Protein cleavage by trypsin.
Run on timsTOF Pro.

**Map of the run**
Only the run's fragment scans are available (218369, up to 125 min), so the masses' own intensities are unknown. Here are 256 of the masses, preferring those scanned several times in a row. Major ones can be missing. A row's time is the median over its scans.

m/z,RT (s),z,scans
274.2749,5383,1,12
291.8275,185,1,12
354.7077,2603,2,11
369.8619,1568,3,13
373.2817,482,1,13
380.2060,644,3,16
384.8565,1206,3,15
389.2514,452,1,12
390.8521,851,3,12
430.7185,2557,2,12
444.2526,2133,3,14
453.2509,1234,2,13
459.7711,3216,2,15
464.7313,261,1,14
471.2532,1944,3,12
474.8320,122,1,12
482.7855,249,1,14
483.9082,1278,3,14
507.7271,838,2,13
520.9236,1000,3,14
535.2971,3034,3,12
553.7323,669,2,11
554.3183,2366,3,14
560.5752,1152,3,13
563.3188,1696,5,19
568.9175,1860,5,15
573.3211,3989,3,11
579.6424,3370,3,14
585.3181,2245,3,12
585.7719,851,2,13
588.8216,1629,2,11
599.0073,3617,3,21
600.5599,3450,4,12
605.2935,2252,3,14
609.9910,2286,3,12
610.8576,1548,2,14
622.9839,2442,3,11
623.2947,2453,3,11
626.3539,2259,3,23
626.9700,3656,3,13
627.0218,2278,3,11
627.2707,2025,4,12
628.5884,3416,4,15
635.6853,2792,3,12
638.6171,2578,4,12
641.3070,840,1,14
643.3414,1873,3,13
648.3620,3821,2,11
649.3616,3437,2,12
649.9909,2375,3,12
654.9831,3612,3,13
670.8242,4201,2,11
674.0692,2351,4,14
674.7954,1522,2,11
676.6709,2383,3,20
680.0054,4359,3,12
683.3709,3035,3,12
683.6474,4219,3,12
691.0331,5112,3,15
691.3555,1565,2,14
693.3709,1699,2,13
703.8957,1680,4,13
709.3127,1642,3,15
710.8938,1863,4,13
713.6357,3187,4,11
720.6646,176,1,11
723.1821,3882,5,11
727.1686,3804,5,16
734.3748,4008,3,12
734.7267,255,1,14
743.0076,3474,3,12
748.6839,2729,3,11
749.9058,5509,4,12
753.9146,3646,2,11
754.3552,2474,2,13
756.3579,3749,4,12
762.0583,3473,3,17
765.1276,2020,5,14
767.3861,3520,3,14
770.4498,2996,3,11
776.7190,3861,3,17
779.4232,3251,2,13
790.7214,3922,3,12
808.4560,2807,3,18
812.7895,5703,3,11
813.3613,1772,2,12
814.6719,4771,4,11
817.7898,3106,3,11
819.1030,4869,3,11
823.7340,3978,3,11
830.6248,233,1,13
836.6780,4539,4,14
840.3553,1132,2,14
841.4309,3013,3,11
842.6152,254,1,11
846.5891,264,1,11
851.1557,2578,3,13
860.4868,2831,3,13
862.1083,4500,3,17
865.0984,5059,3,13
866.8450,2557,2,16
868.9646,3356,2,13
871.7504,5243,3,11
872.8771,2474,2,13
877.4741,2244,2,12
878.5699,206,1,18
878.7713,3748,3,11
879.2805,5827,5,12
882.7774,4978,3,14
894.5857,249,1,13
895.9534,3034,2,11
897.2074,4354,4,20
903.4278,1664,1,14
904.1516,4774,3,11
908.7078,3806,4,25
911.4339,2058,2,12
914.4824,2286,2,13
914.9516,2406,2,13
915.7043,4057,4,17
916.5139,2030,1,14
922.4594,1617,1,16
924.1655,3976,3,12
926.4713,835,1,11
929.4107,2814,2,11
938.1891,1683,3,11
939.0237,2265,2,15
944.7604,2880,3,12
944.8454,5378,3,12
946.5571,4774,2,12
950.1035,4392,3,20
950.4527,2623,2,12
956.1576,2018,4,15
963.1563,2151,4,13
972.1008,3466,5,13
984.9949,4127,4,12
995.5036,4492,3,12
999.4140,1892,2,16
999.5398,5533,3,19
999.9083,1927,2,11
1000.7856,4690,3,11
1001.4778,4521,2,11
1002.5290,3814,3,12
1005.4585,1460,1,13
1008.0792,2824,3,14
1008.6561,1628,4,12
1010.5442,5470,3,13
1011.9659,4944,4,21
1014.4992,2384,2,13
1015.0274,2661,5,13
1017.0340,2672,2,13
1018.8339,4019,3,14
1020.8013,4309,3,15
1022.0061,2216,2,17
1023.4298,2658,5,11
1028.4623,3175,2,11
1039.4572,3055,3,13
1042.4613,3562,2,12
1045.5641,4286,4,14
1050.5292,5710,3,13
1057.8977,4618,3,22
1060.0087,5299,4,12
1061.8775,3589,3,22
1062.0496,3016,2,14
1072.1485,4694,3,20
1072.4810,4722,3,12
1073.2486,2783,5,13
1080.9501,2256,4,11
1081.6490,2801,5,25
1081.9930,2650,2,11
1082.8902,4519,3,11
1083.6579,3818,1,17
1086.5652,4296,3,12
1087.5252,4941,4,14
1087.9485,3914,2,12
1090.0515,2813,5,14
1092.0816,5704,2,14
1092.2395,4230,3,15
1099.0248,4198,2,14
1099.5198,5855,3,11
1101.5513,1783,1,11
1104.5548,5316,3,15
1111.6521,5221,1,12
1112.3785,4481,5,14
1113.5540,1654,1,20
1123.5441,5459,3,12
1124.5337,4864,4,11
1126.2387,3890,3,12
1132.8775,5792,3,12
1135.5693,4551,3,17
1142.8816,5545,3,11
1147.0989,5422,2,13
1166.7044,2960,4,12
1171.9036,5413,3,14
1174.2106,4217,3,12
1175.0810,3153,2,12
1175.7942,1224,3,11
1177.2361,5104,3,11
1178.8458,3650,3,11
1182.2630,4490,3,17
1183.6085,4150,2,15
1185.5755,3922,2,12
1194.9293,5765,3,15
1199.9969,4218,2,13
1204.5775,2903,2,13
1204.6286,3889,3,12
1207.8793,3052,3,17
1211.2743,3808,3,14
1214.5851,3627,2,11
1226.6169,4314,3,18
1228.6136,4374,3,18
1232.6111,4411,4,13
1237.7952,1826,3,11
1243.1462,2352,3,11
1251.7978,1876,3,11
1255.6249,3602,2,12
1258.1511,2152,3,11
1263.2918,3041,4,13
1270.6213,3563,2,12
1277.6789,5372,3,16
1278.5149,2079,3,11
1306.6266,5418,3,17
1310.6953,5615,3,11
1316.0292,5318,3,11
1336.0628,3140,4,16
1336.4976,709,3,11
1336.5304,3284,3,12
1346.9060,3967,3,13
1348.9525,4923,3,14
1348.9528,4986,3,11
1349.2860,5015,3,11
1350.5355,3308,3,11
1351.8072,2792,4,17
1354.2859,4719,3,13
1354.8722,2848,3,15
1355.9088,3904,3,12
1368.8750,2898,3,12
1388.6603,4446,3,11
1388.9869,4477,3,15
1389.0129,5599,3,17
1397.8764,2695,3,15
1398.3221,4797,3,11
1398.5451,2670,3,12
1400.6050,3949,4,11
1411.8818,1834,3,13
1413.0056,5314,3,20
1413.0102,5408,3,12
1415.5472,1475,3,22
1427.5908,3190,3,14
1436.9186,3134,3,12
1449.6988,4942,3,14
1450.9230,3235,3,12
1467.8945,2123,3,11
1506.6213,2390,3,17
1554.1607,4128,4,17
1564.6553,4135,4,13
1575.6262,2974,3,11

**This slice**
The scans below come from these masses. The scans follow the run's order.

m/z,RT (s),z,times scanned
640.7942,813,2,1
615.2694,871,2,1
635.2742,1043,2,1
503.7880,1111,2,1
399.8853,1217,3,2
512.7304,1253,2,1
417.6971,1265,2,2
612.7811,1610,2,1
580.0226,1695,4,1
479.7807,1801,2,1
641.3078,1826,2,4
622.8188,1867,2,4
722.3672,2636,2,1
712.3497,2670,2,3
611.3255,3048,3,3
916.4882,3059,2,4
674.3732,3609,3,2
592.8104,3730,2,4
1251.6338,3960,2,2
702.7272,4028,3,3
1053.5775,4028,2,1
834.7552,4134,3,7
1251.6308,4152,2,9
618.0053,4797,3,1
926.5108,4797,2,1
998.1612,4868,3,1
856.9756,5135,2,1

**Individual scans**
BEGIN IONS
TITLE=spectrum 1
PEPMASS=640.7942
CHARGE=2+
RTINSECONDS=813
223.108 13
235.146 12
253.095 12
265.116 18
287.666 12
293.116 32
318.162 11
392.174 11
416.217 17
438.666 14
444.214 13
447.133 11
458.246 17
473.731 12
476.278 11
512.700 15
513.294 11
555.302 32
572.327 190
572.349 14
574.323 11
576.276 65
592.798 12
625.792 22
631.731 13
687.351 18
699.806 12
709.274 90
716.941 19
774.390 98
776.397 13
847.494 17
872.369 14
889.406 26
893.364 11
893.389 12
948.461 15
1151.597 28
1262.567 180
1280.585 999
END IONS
Candidate peptides:
1. DYLDSDPSGRR (very strong, 99%)
Identified fragments: 1280.585: precursor, 572.327: y5, 774.390: y7, 709.274: b6, 555.302: y5-NH3, 889.406: y8, 687.351: y6, 458.246: y4-NH3, 872.369: y8-NH3, 893.364: b8, 392.174: b3

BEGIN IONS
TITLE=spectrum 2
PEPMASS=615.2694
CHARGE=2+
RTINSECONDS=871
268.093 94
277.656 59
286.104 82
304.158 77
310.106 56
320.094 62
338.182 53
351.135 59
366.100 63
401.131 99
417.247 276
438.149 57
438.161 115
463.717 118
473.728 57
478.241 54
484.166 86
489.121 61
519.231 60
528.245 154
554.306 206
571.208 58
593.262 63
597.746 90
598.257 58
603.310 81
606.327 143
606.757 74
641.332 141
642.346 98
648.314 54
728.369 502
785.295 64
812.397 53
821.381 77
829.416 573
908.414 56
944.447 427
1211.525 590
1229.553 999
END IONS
Candidate peptides:
1. [+27.9949]-EQDTSSHLER (moderate, 75%)
Identified fragments: 829.416: y7, 728.369: y6, 944.447: y8, 417.247: y3, 554.306: y4, 528.245: y9-NH3^2, 641.332: y5, 463.717: y8-H2O^2, 401.131: b3, 268.093: b2-H2O, 484.166: b4-H2O, 286.104: b2, 304.158: y2, 606.757: precursor-NH3^2, 571.208: b5-H2O, 338.182: int(SHL), 812.397: y7-NH3

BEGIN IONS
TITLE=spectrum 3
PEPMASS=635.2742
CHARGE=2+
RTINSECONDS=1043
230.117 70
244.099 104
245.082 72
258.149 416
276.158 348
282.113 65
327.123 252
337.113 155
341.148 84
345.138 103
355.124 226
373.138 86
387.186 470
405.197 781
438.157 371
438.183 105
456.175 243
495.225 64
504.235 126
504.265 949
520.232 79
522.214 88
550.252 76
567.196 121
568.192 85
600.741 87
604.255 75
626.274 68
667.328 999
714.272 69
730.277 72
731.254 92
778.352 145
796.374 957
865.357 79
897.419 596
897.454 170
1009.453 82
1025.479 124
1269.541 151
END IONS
Candidate peptides:
1. EDQTEYVEEK (very strong, 99%)
Identified fragments: 667.328: y5, 796.374: y6, 504.265: y4, 405.197: y3, 897.419: y7, 387.186: y3-H2O, 258.149: y2-H2O, 276.158: y2, 456.175: b4-H2O, 355.124: b3-H2O, 1269.541: precursor, 778.352: y6-H2O, 504.235: y8-H2O^2, 1025.479: y8, 345.138: a3, 373.138: b3, 865.357: b7, 626.274: precursor-H2O^2

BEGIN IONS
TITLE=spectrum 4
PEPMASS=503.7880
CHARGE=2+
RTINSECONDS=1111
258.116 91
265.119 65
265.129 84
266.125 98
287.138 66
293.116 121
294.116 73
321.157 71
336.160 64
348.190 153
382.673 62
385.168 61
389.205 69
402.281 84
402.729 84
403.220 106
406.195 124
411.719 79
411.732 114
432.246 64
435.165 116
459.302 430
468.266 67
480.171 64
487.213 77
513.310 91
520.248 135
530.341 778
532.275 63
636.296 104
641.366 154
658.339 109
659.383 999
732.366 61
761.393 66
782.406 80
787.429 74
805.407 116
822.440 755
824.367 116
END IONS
Candidate peptides:
1. ALYEAGVKR (very strong, 98%)
Identified fragments: 659.383: y6, 530.341: y5, 822.440: y7, 459.302: y4, 641.366: y6-H2O, 348.190: b3, 406.195: int(LYE), 805.407: y7-NH3, 411.732: y7^2, 513.310: y5-NH3, 402.281: y3, 468.266: y8^2

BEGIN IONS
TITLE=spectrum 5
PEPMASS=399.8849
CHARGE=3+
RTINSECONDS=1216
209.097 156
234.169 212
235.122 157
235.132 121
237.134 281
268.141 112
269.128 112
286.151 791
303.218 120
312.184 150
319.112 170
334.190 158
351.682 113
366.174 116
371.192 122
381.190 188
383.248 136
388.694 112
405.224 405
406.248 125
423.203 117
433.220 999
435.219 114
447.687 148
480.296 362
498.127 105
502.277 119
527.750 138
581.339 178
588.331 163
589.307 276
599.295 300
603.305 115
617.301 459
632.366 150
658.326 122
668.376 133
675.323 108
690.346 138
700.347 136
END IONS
Candidate peptides:
1. REFPSTPHVK (very strong, 99%)
Identified fragments: 433.220: b3, 286.151: b2, 617.301: b5, 405.224: a3, 480.296: y4, 599.295: b5-H2O, 237.134: int(HV), 589.307: a5, 581.339: y5, 334.190: int(PHV), 700.347: b6-H2O, 668.376: y6, 268.141: b2-H2O, 269.128: b2-NH3

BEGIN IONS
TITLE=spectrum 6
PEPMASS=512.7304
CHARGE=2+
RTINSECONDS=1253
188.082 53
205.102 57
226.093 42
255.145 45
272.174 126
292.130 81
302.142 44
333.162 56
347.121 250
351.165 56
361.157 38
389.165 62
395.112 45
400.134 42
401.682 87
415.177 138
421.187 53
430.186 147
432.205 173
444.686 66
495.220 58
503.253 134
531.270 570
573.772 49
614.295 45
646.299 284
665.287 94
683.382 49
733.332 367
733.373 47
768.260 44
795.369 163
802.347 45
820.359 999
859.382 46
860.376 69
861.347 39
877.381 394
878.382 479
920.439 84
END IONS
Candidate peptides:
1. FGSSDVC[+57.0215]PR (very strong, 99%)
Identified fragments: 820.359: y7, 531.270: y4, 877.381: y8, 733.332: y6, 646.299: y5, 347.121: int(GSSD), 432.205: y3, 430.186: y8-H2O^2, 415.177: y3-NH3, 272.174: y2, 401.682: y7-H2O^2, 292.130: b3, 389.165: int(SSDV), 859.382: y8-H2O, 802.347: y7-H2O, 255.145: y2-NH3, 361.157: b4-H2O

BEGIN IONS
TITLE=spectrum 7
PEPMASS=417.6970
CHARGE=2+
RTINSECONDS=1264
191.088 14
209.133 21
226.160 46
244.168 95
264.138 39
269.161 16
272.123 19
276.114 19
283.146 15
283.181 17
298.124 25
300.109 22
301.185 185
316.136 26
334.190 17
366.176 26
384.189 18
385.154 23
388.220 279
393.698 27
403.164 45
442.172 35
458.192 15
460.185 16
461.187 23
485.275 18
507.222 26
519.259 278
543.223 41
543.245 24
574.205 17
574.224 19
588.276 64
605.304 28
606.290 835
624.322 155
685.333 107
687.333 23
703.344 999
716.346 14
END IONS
Candidate peptides:
1. MPSMSGPK (very strong, 99%)
Identified fragments: 703.344: y7, 606.290: y6, 388.220: y4, 519.259: y5, 301.185: y3, 685.333: y7-H2O, 244.168: y2, 588.276: y6-H2O, 403.164: int(PSMS), 316.136: b3, 298.124: b3-H2O, 460.185: int(PSMSG)

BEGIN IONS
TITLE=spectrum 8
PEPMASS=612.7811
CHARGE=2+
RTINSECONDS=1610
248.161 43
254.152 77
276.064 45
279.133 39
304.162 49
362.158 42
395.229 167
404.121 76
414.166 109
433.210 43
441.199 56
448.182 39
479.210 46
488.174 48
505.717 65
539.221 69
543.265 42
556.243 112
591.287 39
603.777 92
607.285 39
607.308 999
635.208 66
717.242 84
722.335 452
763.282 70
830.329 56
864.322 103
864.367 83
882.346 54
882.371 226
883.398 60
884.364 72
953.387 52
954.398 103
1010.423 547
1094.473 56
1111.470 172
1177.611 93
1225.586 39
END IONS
Candidate peptides:
1. LTGAC[+57.0215]DPDFTK (very strong, 99%)
Identified fragments: 607.308: y5, 1010.423: y9, 722.335: y6, 882.371: y7, 1111.470: y10, 395.229: y3, 556.243: y10^2, 603.777: precursor-H2O^2, 864.367: y7-H2O, 254.152: b3-H2O, 404.121: int(GAC[+57.0215]D), 505.717: y9^2, 830.329: b8, 953.387: y8, 304.162: y5^2, 276.064: int(C[+57.0215]D), 248.161: y2

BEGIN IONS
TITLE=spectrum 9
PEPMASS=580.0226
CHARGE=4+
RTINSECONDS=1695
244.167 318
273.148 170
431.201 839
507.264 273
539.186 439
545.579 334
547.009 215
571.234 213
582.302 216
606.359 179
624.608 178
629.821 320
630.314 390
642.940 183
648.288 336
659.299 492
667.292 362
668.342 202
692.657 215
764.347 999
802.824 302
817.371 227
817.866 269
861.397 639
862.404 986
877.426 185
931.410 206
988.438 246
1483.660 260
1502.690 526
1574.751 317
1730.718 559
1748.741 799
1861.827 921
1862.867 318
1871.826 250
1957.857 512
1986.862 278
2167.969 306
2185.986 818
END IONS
Candidate peptides:
1. GGQVNLDMEDHRDEDFSKPK (strong, 90%)
Identified fragments: 1861.827: y15, 2185.986: y18-NH3, 1748.741: y14, 1730.718: y14-H2O, 1502.690: y12, 1957.857: y16-H2O, 659.299: y16^3, 667.292: b7-NH3, 629.821: y10^2, 244.167: y2, 817.866: y13^2 13C, 988.438: y16^2, 817.371: y13^2, 571.234: b15^3, 931.410: y15^2, 606.359: y5

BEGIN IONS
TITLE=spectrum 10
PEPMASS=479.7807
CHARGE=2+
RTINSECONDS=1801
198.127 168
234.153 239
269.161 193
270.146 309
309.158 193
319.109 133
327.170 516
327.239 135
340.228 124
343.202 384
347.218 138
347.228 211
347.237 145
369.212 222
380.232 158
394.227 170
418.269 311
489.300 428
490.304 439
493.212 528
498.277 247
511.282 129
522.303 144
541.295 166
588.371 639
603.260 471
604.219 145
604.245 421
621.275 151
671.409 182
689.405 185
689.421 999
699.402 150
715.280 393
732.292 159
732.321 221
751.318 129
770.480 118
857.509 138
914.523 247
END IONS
Candidate peptides:
1. TS[-18.0106]VTVAALSK (weak, 45%)
2. TSVT[-18.0106]VAALSK (very weak, 35%)
3. T[-18.0106]SVTVAALSK (very weak, 10%)
Too few site-determining ions to place the modification firmly.
Identified fragments (best match): 689.421: y7, 588.371: y6, 489.300: y5, 418.269: y4, 270.146: b3, 369.212: int(S[-18.0106]VTV), 347.228: y3, 671.409: y7-H2O, 541.295: b6, 857.509: y9, 770.480: y8-H2O

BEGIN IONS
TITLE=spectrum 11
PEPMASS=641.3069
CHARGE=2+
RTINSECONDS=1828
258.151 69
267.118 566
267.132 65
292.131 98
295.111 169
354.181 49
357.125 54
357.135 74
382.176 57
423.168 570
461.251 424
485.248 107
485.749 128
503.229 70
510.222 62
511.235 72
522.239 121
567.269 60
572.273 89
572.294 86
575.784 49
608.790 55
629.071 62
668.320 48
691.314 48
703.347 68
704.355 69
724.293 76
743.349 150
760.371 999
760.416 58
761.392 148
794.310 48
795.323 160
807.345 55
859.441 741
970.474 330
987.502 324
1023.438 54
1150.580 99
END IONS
Candidate peptides:
1. MYQVGNQWQK (very strong, 99%)
Identified fragments: 760.371: y6, 859.441: y7, 423.168: b3, 267.118: a2, 461.251: y3, 970.474: y8-NH3, 987.502: y8, 295.111: b2, 743.349: y6-NH3, 522.239: b4, 292.131: int(YQ), 703.347: y5, 567.269: y9-NH3^2, 575.784: y9^2

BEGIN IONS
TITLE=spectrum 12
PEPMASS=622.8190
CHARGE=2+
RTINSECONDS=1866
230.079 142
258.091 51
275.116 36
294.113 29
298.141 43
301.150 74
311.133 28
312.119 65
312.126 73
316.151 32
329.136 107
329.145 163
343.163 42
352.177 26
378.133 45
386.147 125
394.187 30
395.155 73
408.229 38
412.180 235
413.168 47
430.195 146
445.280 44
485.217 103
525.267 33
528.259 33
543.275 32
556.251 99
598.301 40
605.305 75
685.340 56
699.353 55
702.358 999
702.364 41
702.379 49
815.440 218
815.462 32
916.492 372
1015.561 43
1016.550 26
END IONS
Candidate peptides:
1. DNVTLAS[-18.0106]SGSRR (very weak, 30%)
Identified fragments: 916.492: y9, 412.180: b4-H2O, 815.440: y8, 329.145: b3, 430.195: b4, 230.079: b2, 301.150: a3, 312.119: b3-NH3, 685.340: y7-NH3, 413.168: b4-NH3, 1015.561: y10, 702.364: y7, 408.229: y8^2, 525.267: b5-H2O, 543.275: b5, 311.133: b3-H2O

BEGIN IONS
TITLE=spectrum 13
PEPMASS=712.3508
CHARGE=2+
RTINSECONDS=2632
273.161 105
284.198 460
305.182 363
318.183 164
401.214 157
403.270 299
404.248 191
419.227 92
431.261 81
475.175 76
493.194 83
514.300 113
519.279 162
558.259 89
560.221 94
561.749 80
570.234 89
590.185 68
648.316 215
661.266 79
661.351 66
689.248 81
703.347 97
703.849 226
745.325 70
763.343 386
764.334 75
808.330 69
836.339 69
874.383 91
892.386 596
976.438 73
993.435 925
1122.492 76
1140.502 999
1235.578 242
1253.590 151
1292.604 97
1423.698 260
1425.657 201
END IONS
Candidate peptides:
1. IGIFTEDEDVTGK (very strong, 99%)
Identified fragments: 1140.502: y10, 993.435: y9, 892.386: y8, 284.198: b3, 763.343: y7, 305.182: y3, 403.270: a4, 1423.698: precursor, 1235.578: y11-H2O, 703.849: precursor-NH3^2, 648.316: y6, 404.248: y4, 318.183: int(GIF), 519.279: y5, 1253.590: y11, 514.300: b5-H2O, 1292.604: y12-H2O, 703.347: precursor-H2O^2, 419.227: int(GIFT), 874.383: y8-H2O, 493.194: int(FTED), 431.261: b4, 561.749: y10-H2O^2, 1122.492: y10-H2O, 745.325: y7-H2O, 661.351: b6

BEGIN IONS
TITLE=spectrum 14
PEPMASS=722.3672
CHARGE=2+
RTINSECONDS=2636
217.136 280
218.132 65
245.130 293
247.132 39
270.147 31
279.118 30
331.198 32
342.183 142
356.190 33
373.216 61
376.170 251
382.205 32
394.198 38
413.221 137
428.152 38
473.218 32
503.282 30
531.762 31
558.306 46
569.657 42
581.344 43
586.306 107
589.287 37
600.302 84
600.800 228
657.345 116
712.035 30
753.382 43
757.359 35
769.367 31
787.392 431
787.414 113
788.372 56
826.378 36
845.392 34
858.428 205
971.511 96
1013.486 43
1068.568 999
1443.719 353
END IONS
Candidate peptides:
1. PFMPIAPTSEPTR (very strong, 99%)
Identified fragments: 1068.568: y10, 787.392: y7, 1443.719: precursor, 245.130: b2, 217.136: a2, 376.170: b3, 858.428: y8, 342.183: int(MPI), 413.221: int(MPIA), 657.345: b6, 586.306: b5, 971.511: y9, 600.302: y11^2, 373.216: y3, 558.306: a5, 394.198: y7^2, 589.287: y5, 356.190: y3-NH3, 473.218: b4, 279.118: int(FM)

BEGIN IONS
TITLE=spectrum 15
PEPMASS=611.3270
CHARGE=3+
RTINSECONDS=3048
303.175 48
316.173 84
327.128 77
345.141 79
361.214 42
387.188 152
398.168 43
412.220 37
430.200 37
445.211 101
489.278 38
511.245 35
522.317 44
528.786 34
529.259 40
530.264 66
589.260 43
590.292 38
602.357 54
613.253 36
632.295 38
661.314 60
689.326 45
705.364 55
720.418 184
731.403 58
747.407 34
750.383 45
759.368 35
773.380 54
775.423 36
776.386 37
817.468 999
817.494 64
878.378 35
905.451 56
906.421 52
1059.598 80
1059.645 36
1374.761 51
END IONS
Candidate peptides:
1. AASDIAMIELPPTHPIR (strong, 90%)
Identified fragments: 817.468: y7, 720.418: y6, 387.188: int(ASDI), 445.211: int(AMIE), 1059.598: y9, 345.141: b4, 327.128: b4-H2O, 773.380: b8, 1374.761: y12, 303.175: y5-H2O^2, 522.317: y4, 529.259: b6, 511.245: b6-H2O

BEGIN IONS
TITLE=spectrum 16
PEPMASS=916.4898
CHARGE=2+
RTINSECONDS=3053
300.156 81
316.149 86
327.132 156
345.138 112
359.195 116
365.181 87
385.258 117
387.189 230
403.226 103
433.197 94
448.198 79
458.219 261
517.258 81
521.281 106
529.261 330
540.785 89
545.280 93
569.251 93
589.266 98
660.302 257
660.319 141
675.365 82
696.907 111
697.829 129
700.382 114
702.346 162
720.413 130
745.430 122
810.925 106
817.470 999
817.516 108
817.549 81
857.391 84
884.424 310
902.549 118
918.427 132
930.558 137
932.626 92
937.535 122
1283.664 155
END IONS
The same neutral mass as scan 15, in a different charge state and at about the same time. The peaks in common include that scan's b4, b6, y6 and y7.
Candidate peptides:
1. AASDIAMIELPPTHPIR (very strong, 99%)
Identified fragments: 817.470: y7, 529.261: b6, 884.424: b9-H2O, 458.219: b5, 660.302: b7, 387.189: int(ASDI), 327.132: b4-H2O, 930.558: y8, 720.413: y6, 385.258: y3, 345.138: b4, 316.149: int(SDI), 300.156: int(DIA)

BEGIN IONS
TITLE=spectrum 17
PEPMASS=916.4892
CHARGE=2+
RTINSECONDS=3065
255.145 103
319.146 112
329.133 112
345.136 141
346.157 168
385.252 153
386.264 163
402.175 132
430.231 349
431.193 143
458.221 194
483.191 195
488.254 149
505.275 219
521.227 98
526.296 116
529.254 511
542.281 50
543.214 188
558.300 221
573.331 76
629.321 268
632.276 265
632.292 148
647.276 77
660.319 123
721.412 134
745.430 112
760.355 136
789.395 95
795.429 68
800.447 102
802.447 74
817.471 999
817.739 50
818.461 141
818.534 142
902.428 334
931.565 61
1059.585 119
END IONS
Same precursor as scan 16 and at about the same time. Shared peaks include that scan's b4, b5, b6, y3 and y7.
Candidate peptides:
1. AASDIAMIELPPTHPIR (strong, 90%)
Identified fragments: 817.471: y7, 529.254: b6, 902.428: b9, 505.275: y4-NH3, 458.221: b5, 385.252: y3, 431.193: int(DIAM), 345.136: b4, 1059.585: y9, 800.447: y7-NH3

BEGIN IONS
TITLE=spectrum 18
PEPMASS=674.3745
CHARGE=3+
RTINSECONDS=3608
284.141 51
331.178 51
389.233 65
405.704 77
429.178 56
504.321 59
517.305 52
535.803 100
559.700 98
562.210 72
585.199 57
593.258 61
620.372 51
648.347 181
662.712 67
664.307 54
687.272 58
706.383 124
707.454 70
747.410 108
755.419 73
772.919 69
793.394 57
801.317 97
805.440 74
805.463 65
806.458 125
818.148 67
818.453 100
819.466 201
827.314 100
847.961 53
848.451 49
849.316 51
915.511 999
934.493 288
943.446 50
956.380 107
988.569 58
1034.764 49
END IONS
Candidate peptides:
1. LVIGHN[+0.9840]GLLSTPAVSC[+57.0215]IIR (moderate, 80%)
Identified fragments: 915.511: y8, 648.347: y5, 747.410: y6, 818.453: y7, 805.463: b8, 848.451: y16^2

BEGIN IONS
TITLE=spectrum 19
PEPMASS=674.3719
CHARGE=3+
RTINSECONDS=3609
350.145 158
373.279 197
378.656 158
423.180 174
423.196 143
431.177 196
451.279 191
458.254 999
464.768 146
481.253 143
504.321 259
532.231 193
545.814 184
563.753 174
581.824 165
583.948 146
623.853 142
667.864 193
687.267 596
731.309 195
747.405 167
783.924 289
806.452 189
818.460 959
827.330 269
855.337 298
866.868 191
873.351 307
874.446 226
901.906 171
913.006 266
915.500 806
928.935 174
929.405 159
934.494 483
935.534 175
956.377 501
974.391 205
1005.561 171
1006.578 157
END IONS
Candidate peptides:
1. LVIGHN[+0.9840]GLLSTPAVSC[+57.0215]IIR (very weak, 30%)
Identified fragments: 458.254: y8^2, 818.460: y7, 915.500: y8, 1005.561: b10, 747.405: y6, 423.196: int(IGHN[+0.9840])

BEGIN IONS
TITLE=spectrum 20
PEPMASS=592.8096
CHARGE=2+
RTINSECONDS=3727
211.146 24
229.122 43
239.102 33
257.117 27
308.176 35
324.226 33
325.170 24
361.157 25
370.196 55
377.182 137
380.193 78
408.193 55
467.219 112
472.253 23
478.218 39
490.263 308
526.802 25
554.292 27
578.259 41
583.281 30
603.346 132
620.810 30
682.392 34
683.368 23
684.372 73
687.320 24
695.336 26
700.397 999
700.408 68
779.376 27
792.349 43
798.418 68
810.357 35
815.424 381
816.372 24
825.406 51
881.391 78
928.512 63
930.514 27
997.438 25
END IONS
Candidate peptides:
1. [+27.9949]-DLLDPIISDR (strong, 85%)
Identified fragments: 700.397: y6, 815.424: y7, 490.263: y4, 377.182: y3, 603.346: y5, 467.219: b4-H2O, 928.512: y8, 370.196: b3, 229.122: a2, 682.392: y6-H2O, 324.226: int(PII), 239.102: b2-H2O, 257.117: b2, 211.146: int(PI), 472.253: y4-H2O, 683.368: y6-NH3

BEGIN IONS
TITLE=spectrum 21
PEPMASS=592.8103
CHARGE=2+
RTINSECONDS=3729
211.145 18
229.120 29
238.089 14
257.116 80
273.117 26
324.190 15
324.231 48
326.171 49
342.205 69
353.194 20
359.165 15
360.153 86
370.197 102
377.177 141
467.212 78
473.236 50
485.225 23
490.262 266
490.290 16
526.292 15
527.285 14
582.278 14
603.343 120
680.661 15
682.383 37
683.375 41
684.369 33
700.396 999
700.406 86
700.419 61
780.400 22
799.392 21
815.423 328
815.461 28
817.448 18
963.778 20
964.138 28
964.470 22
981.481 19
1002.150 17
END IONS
The same precursor as scan 20 and at about the same time. The peaks in common include that scan's b2, b3, y3, y4, y5, y6 and y7.
Candidate peptides:
1. [+27.9949]-DLLDPIISDR (strong, 85%)
Identified fragments: 700.396: y6, 815.423: y7, 490.262: y4, 377.177: y3, 603.343: y5, 370.197: b3, 360.153: y3-NH3, 257.116: b2, 467.212: b4-H2O, 342.205: a3, 473.236: y4-NH3, 326.171: int(LDP), 324.231: int(PII), 683.375: y6-NH3, 682.383: y6-H2O, 229.120: a2, 273.117: y2-NH3, 485.225: b4, 211.145: int(PI), 359.165: y3-H2O, 582.278: b5

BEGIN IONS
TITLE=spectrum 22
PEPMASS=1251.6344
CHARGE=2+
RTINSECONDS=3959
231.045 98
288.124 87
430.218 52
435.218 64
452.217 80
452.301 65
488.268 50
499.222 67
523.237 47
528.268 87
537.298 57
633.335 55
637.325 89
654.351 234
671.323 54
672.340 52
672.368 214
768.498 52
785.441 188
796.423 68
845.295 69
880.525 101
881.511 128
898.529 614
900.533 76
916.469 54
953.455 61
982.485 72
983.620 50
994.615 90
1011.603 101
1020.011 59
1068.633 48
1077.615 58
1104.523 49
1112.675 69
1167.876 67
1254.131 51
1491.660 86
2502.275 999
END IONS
Candidate peptides: none found

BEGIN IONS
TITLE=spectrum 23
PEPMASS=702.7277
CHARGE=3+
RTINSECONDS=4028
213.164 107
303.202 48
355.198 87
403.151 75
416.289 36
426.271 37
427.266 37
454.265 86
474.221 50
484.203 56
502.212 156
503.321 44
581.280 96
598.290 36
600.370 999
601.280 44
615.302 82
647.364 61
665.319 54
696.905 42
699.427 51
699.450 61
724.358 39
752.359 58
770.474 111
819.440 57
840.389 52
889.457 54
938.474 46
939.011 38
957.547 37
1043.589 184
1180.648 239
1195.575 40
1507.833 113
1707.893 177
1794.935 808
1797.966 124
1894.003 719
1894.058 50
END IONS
Candidate peptides:
1. VLVSAEDVLHSWAVPSLGVK (very strong, 99%)
Identified fragments: 600.370: y6, 1794.935: y17, 1894.003: y18, 1180.648: y11, 1043.589: y10, 1707.893: y16, 1507.833: y14, 770.474: y8, 213.164: b2, 355.198: int(AVPS), 454.265: int(PSLGV), 647.364: y12^2, 699.450: y7, 889.457: y17-NH3^2, 303.202: y3, 503.321: y5, 696.905: y13^2, 939.011: y18-NH3^2, 416.289: y4

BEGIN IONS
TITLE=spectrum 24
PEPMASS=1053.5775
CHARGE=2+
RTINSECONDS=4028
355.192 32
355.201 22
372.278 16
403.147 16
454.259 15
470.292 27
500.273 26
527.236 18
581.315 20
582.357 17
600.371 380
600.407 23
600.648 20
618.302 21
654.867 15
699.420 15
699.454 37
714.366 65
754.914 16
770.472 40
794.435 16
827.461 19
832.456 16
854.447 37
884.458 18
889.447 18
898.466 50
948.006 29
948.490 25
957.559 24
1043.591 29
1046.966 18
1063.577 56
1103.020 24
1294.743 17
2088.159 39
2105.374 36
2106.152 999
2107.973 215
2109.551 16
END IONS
Same neutral mass as scan 23, in a different charge state and at about the same time. Recurring here: that scan's y6, y8 and y10.
Candidate peptides:
1. VLVSAEDVLHSWAVPSLGVK (strong, 90%)
Identified fragments: 2106.152: precursor, 600.371: y6, 714.366: b7, 1063.577: b10, 770.472: y8, 854.447: y16^2, 1043.591: y10, 470.292: b5, 889.447: y17-NH3^2, 582.357: y6-H2O, 403.147: int(SAED)

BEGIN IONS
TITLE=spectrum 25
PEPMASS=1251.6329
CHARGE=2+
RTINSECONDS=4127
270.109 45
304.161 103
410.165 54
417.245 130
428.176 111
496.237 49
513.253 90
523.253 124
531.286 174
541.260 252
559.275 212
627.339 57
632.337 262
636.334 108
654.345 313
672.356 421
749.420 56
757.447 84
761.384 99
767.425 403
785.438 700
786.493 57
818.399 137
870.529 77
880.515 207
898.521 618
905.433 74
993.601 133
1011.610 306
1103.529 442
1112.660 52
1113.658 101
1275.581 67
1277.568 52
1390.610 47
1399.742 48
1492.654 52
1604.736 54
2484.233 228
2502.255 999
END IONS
Candidate peptides:
1. E[+14.0157]GSASLLILLTDGDPTTGETNLE[+14.0157]K (very weak, 15%)
2. E[+14.0157]GSASLLILLTDGDPTTGE[+14.0157]TNLEK (very weak, 10%)
3. E[+14.0157]GSASLLILLTD[+14.0157]GDPTTGETNLEK (very weak, 5%)
4. E[+14.0157]GSASLLILLTDGD[+14.0157]PTTGETNLEK (very weak, 5%)
Too few site-determining ions to place the modification firmly.
Identified fragments (best match): 785.438: b8, 898.521: b9, 672.356: b7, 767.425: b8-H2O, 654.345: b7-H2O, 1011.610: b10, 541.260: b6-H2O, 559.275: b6, 880.515: b9-H2O, 993.601: b10-H2O, 428.176: b5-H2O, 757.447: a8, 870.529: a9, 1275.581: y12, 1604.736: y15, 1112.660: b11, 1399.742: b14, 1390.610: y13, 270.109: b3-H2O

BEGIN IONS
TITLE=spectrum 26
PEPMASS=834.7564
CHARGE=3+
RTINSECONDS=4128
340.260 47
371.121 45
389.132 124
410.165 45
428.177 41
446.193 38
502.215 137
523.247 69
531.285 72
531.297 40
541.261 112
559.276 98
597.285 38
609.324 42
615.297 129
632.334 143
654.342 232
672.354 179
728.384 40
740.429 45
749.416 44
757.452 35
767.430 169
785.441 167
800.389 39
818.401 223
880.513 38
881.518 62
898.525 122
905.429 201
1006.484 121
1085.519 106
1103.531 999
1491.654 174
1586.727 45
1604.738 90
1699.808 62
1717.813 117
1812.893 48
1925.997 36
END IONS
Candidate peptides: no reliable match

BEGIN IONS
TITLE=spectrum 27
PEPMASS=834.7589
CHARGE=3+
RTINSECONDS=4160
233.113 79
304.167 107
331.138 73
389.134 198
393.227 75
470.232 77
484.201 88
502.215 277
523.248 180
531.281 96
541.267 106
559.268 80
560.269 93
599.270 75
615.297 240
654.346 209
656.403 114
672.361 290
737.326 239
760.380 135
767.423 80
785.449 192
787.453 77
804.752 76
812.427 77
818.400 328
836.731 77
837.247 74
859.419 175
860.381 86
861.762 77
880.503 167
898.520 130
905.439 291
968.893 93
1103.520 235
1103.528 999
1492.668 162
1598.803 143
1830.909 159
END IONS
Candidate peptides:
1. E[+14.0157]GSASLLILLTDGDPTTGETNLE[+14.0157]K (very weak, 15%)
2. E[+14.0157]GSASLLILLTDGDPTTGE[+14.0157]TNLEK (very weak, 15%)
Too few site-determining ions to place the modification firmly.
Identified fragments (best match): 905.439: y8, 672.361: b7, 737.326: y14-H2O^2, 654.346: b7-H2O, 785.449: b8, 859.419: y16^2, 880.503: b9-H2O, 1830.909: y17, 898.520: b9, 541.267: b6-H2O, 559.268: b6, 767.423: b8-H2O

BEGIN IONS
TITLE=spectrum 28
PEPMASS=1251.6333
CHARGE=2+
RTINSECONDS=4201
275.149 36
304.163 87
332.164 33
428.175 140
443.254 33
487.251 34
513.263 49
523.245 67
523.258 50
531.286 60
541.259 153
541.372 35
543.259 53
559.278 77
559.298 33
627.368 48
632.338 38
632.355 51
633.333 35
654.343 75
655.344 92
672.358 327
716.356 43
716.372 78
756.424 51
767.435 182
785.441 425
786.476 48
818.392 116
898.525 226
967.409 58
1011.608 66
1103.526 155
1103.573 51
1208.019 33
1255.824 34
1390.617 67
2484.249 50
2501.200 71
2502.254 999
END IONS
Candidate peptides:
1. E[+14.0157]GSASLLILLTDGDPTTGETNLE[+14.0157]K (very weak, 20%)
2. E[+14.0157]GSASLLILLTDGDPTTGE[+14.0157]TNLEK (very weak, 15%)
Too few site-determining ions to place the modification firmly.
Identified fragments (best match): 785.441: b8, 672.358: b7, 898.525: b9, 767.435: b8-H2O, 541.259: b6-H2O, 428.175: b5-H2O, 559.278: b6, 654.343: b7-H2O, 1390.617: y13, 1011.608: b10, 1103.573: y10, 443.254: int(LLTD)

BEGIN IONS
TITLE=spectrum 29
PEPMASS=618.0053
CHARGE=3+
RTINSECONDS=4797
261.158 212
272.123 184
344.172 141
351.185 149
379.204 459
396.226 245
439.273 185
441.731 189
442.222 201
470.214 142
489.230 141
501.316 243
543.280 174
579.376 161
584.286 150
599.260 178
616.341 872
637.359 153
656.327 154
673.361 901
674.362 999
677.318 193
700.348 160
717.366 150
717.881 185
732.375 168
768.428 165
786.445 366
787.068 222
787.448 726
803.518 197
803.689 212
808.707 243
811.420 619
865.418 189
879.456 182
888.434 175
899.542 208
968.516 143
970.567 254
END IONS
Candidate peptides:
1. MGQVAPNLAALIGDVVGAR (strong, 90%)
Identified fragments: 673.361: y7, 616.341: y6, 811.420: b8, 786.445: y8, 970.567: y10, 396.226: int(QVAP), 501.316: y5, 899.542: y9, 865.418: b9-NH3, 272.123: int(GDV), 768.428: y8-H2O, 656.327: y7-NH3, 584.286: b6, 470.214: b5-NH3

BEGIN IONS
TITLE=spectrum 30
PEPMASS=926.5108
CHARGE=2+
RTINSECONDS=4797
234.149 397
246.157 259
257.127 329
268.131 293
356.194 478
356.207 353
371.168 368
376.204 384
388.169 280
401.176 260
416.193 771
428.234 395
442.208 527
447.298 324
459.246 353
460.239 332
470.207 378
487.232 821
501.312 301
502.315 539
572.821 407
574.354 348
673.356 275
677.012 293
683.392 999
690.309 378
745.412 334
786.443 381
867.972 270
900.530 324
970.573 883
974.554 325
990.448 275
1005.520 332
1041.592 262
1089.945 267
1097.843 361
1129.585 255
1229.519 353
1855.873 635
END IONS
The same neutral mass as scan 29, at another charge and at about the same time. The peaks in common include scan 29's y5, y7, y8 and y10.
Candidate peptides:
1. MGQVAPNLAALIGDVVGAR (strong, 90%)
Identified fragments: 683.392: y14^2, 970.573: y10, 487.232: b5, 416.193: b4, 356.194: int(GQVA), 786.443: y8, 470.207: b5-NH3, 501.312: y5, 673.356: y7, 1041.592: y11, 246.157: y2

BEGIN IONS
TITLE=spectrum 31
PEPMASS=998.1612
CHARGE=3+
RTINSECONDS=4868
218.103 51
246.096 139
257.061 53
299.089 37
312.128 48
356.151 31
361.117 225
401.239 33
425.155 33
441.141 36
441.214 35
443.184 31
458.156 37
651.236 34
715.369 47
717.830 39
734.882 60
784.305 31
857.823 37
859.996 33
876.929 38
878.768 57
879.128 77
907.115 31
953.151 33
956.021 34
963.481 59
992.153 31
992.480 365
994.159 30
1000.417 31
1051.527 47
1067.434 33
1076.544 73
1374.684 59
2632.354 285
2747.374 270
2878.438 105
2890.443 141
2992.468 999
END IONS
Candidate peptides:
1. NMDPLNDNVATLLNQSTDKFVSELWK (weak, 60%)
Identified fragments: 2992.468: precursor, 992.480: precursor-NH3^3, 2632.354: y23, 2747.374: y24, 361.117: b3, 2878.438: y25, 441.141: b4-NH3, 1067.434: b10-NH3, 992.153: precursor-H2O^3

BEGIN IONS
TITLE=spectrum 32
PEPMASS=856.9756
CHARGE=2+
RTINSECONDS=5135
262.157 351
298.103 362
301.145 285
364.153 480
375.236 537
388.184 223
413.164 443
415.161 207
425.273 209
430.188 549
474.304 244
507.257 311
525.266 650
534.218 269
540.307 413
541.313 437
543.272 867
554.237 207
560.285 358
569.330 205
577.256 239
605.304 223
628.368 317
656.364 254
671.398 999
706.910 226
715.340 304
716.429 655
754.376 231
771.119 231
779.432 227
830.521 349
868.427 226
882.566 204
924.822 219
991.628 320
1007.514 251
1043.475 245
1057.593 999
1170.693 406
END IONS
Candidate peptides:
1. NSVELLNNILEVLSR (very strong, 99%)
Identified fragments: 1057.593: y9, 543.272: b5, 716.429: y6, 525.266: b5-H2O, 430.188: b4, 375.236: y3, 413.164: b4-NH3, 1170.693: y10, 628.368: a6, 301.145: b3, 656.364: b6, 474.304: y4, 706.910: y12^2

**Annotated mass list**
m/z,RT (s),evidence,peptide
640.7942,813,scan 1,DYLDSDPSGRR
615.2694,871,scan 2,[+27.9949]-EQDTSSHLER (uncertain)
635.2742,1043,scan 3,EDQTEYVEEK
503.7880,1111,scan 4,ALYEAGVKR
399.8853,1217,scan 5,REFPSTPHVK
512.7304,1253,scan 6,FGSSDVC[+57.0215]PR
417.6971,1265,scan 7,MPSMSGPK
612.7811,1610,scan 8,LTGAC[+57.0215]DPDFTK
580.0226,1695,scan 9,GGQVNLDMEDHRDEDFSKPK
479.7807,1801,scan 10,TS[-18.0106]VTVAALSK (site uncertain)
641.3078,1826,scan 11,MYQVGNQWQK
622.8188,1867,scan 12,DNVTLAS[-18.0106]SGSRR (only a guess)
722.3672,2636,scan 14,PFMPIAPTSEPTR
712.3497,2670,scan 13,IGIFTEDEDVTGK
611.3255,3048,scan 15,AASDIAMIELPPTHPIR
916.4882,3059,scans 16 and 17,AASDIAMIELPPTHPIR
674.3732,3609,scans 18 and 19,LVIGHN[+0.9840]GLLSTPAVSC[+57.0215]IIR (uncertain)
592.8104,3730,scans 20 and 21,[+27.9949]-DLLDPIISDR
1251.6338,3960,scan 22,unassigned
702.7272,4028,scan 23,VLVSAEDVLHSWAVPSLGVK
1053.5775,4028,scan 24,VLVSAEDVLHSWAVPSLGVK
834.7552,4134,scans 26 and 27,E[+14.0157]GSASLLILLTDGDPTTGETNLE[+14.0157]K (only a guess)
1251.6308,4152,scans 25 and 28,E[+14.0157]GSASLLILLTDGDPTTGETNLE[+14.0157]K (only a guess)
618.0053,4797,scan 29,MGQVAPNLAALIGDVVGAR
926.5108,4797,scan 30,MGQVAPNLAALIGDVVGAR
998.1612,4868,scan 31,NMDPLNDNVATLLNQSTDKFVSELWK (uncertain)
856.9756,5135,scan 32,NSVELLNNILEVLSR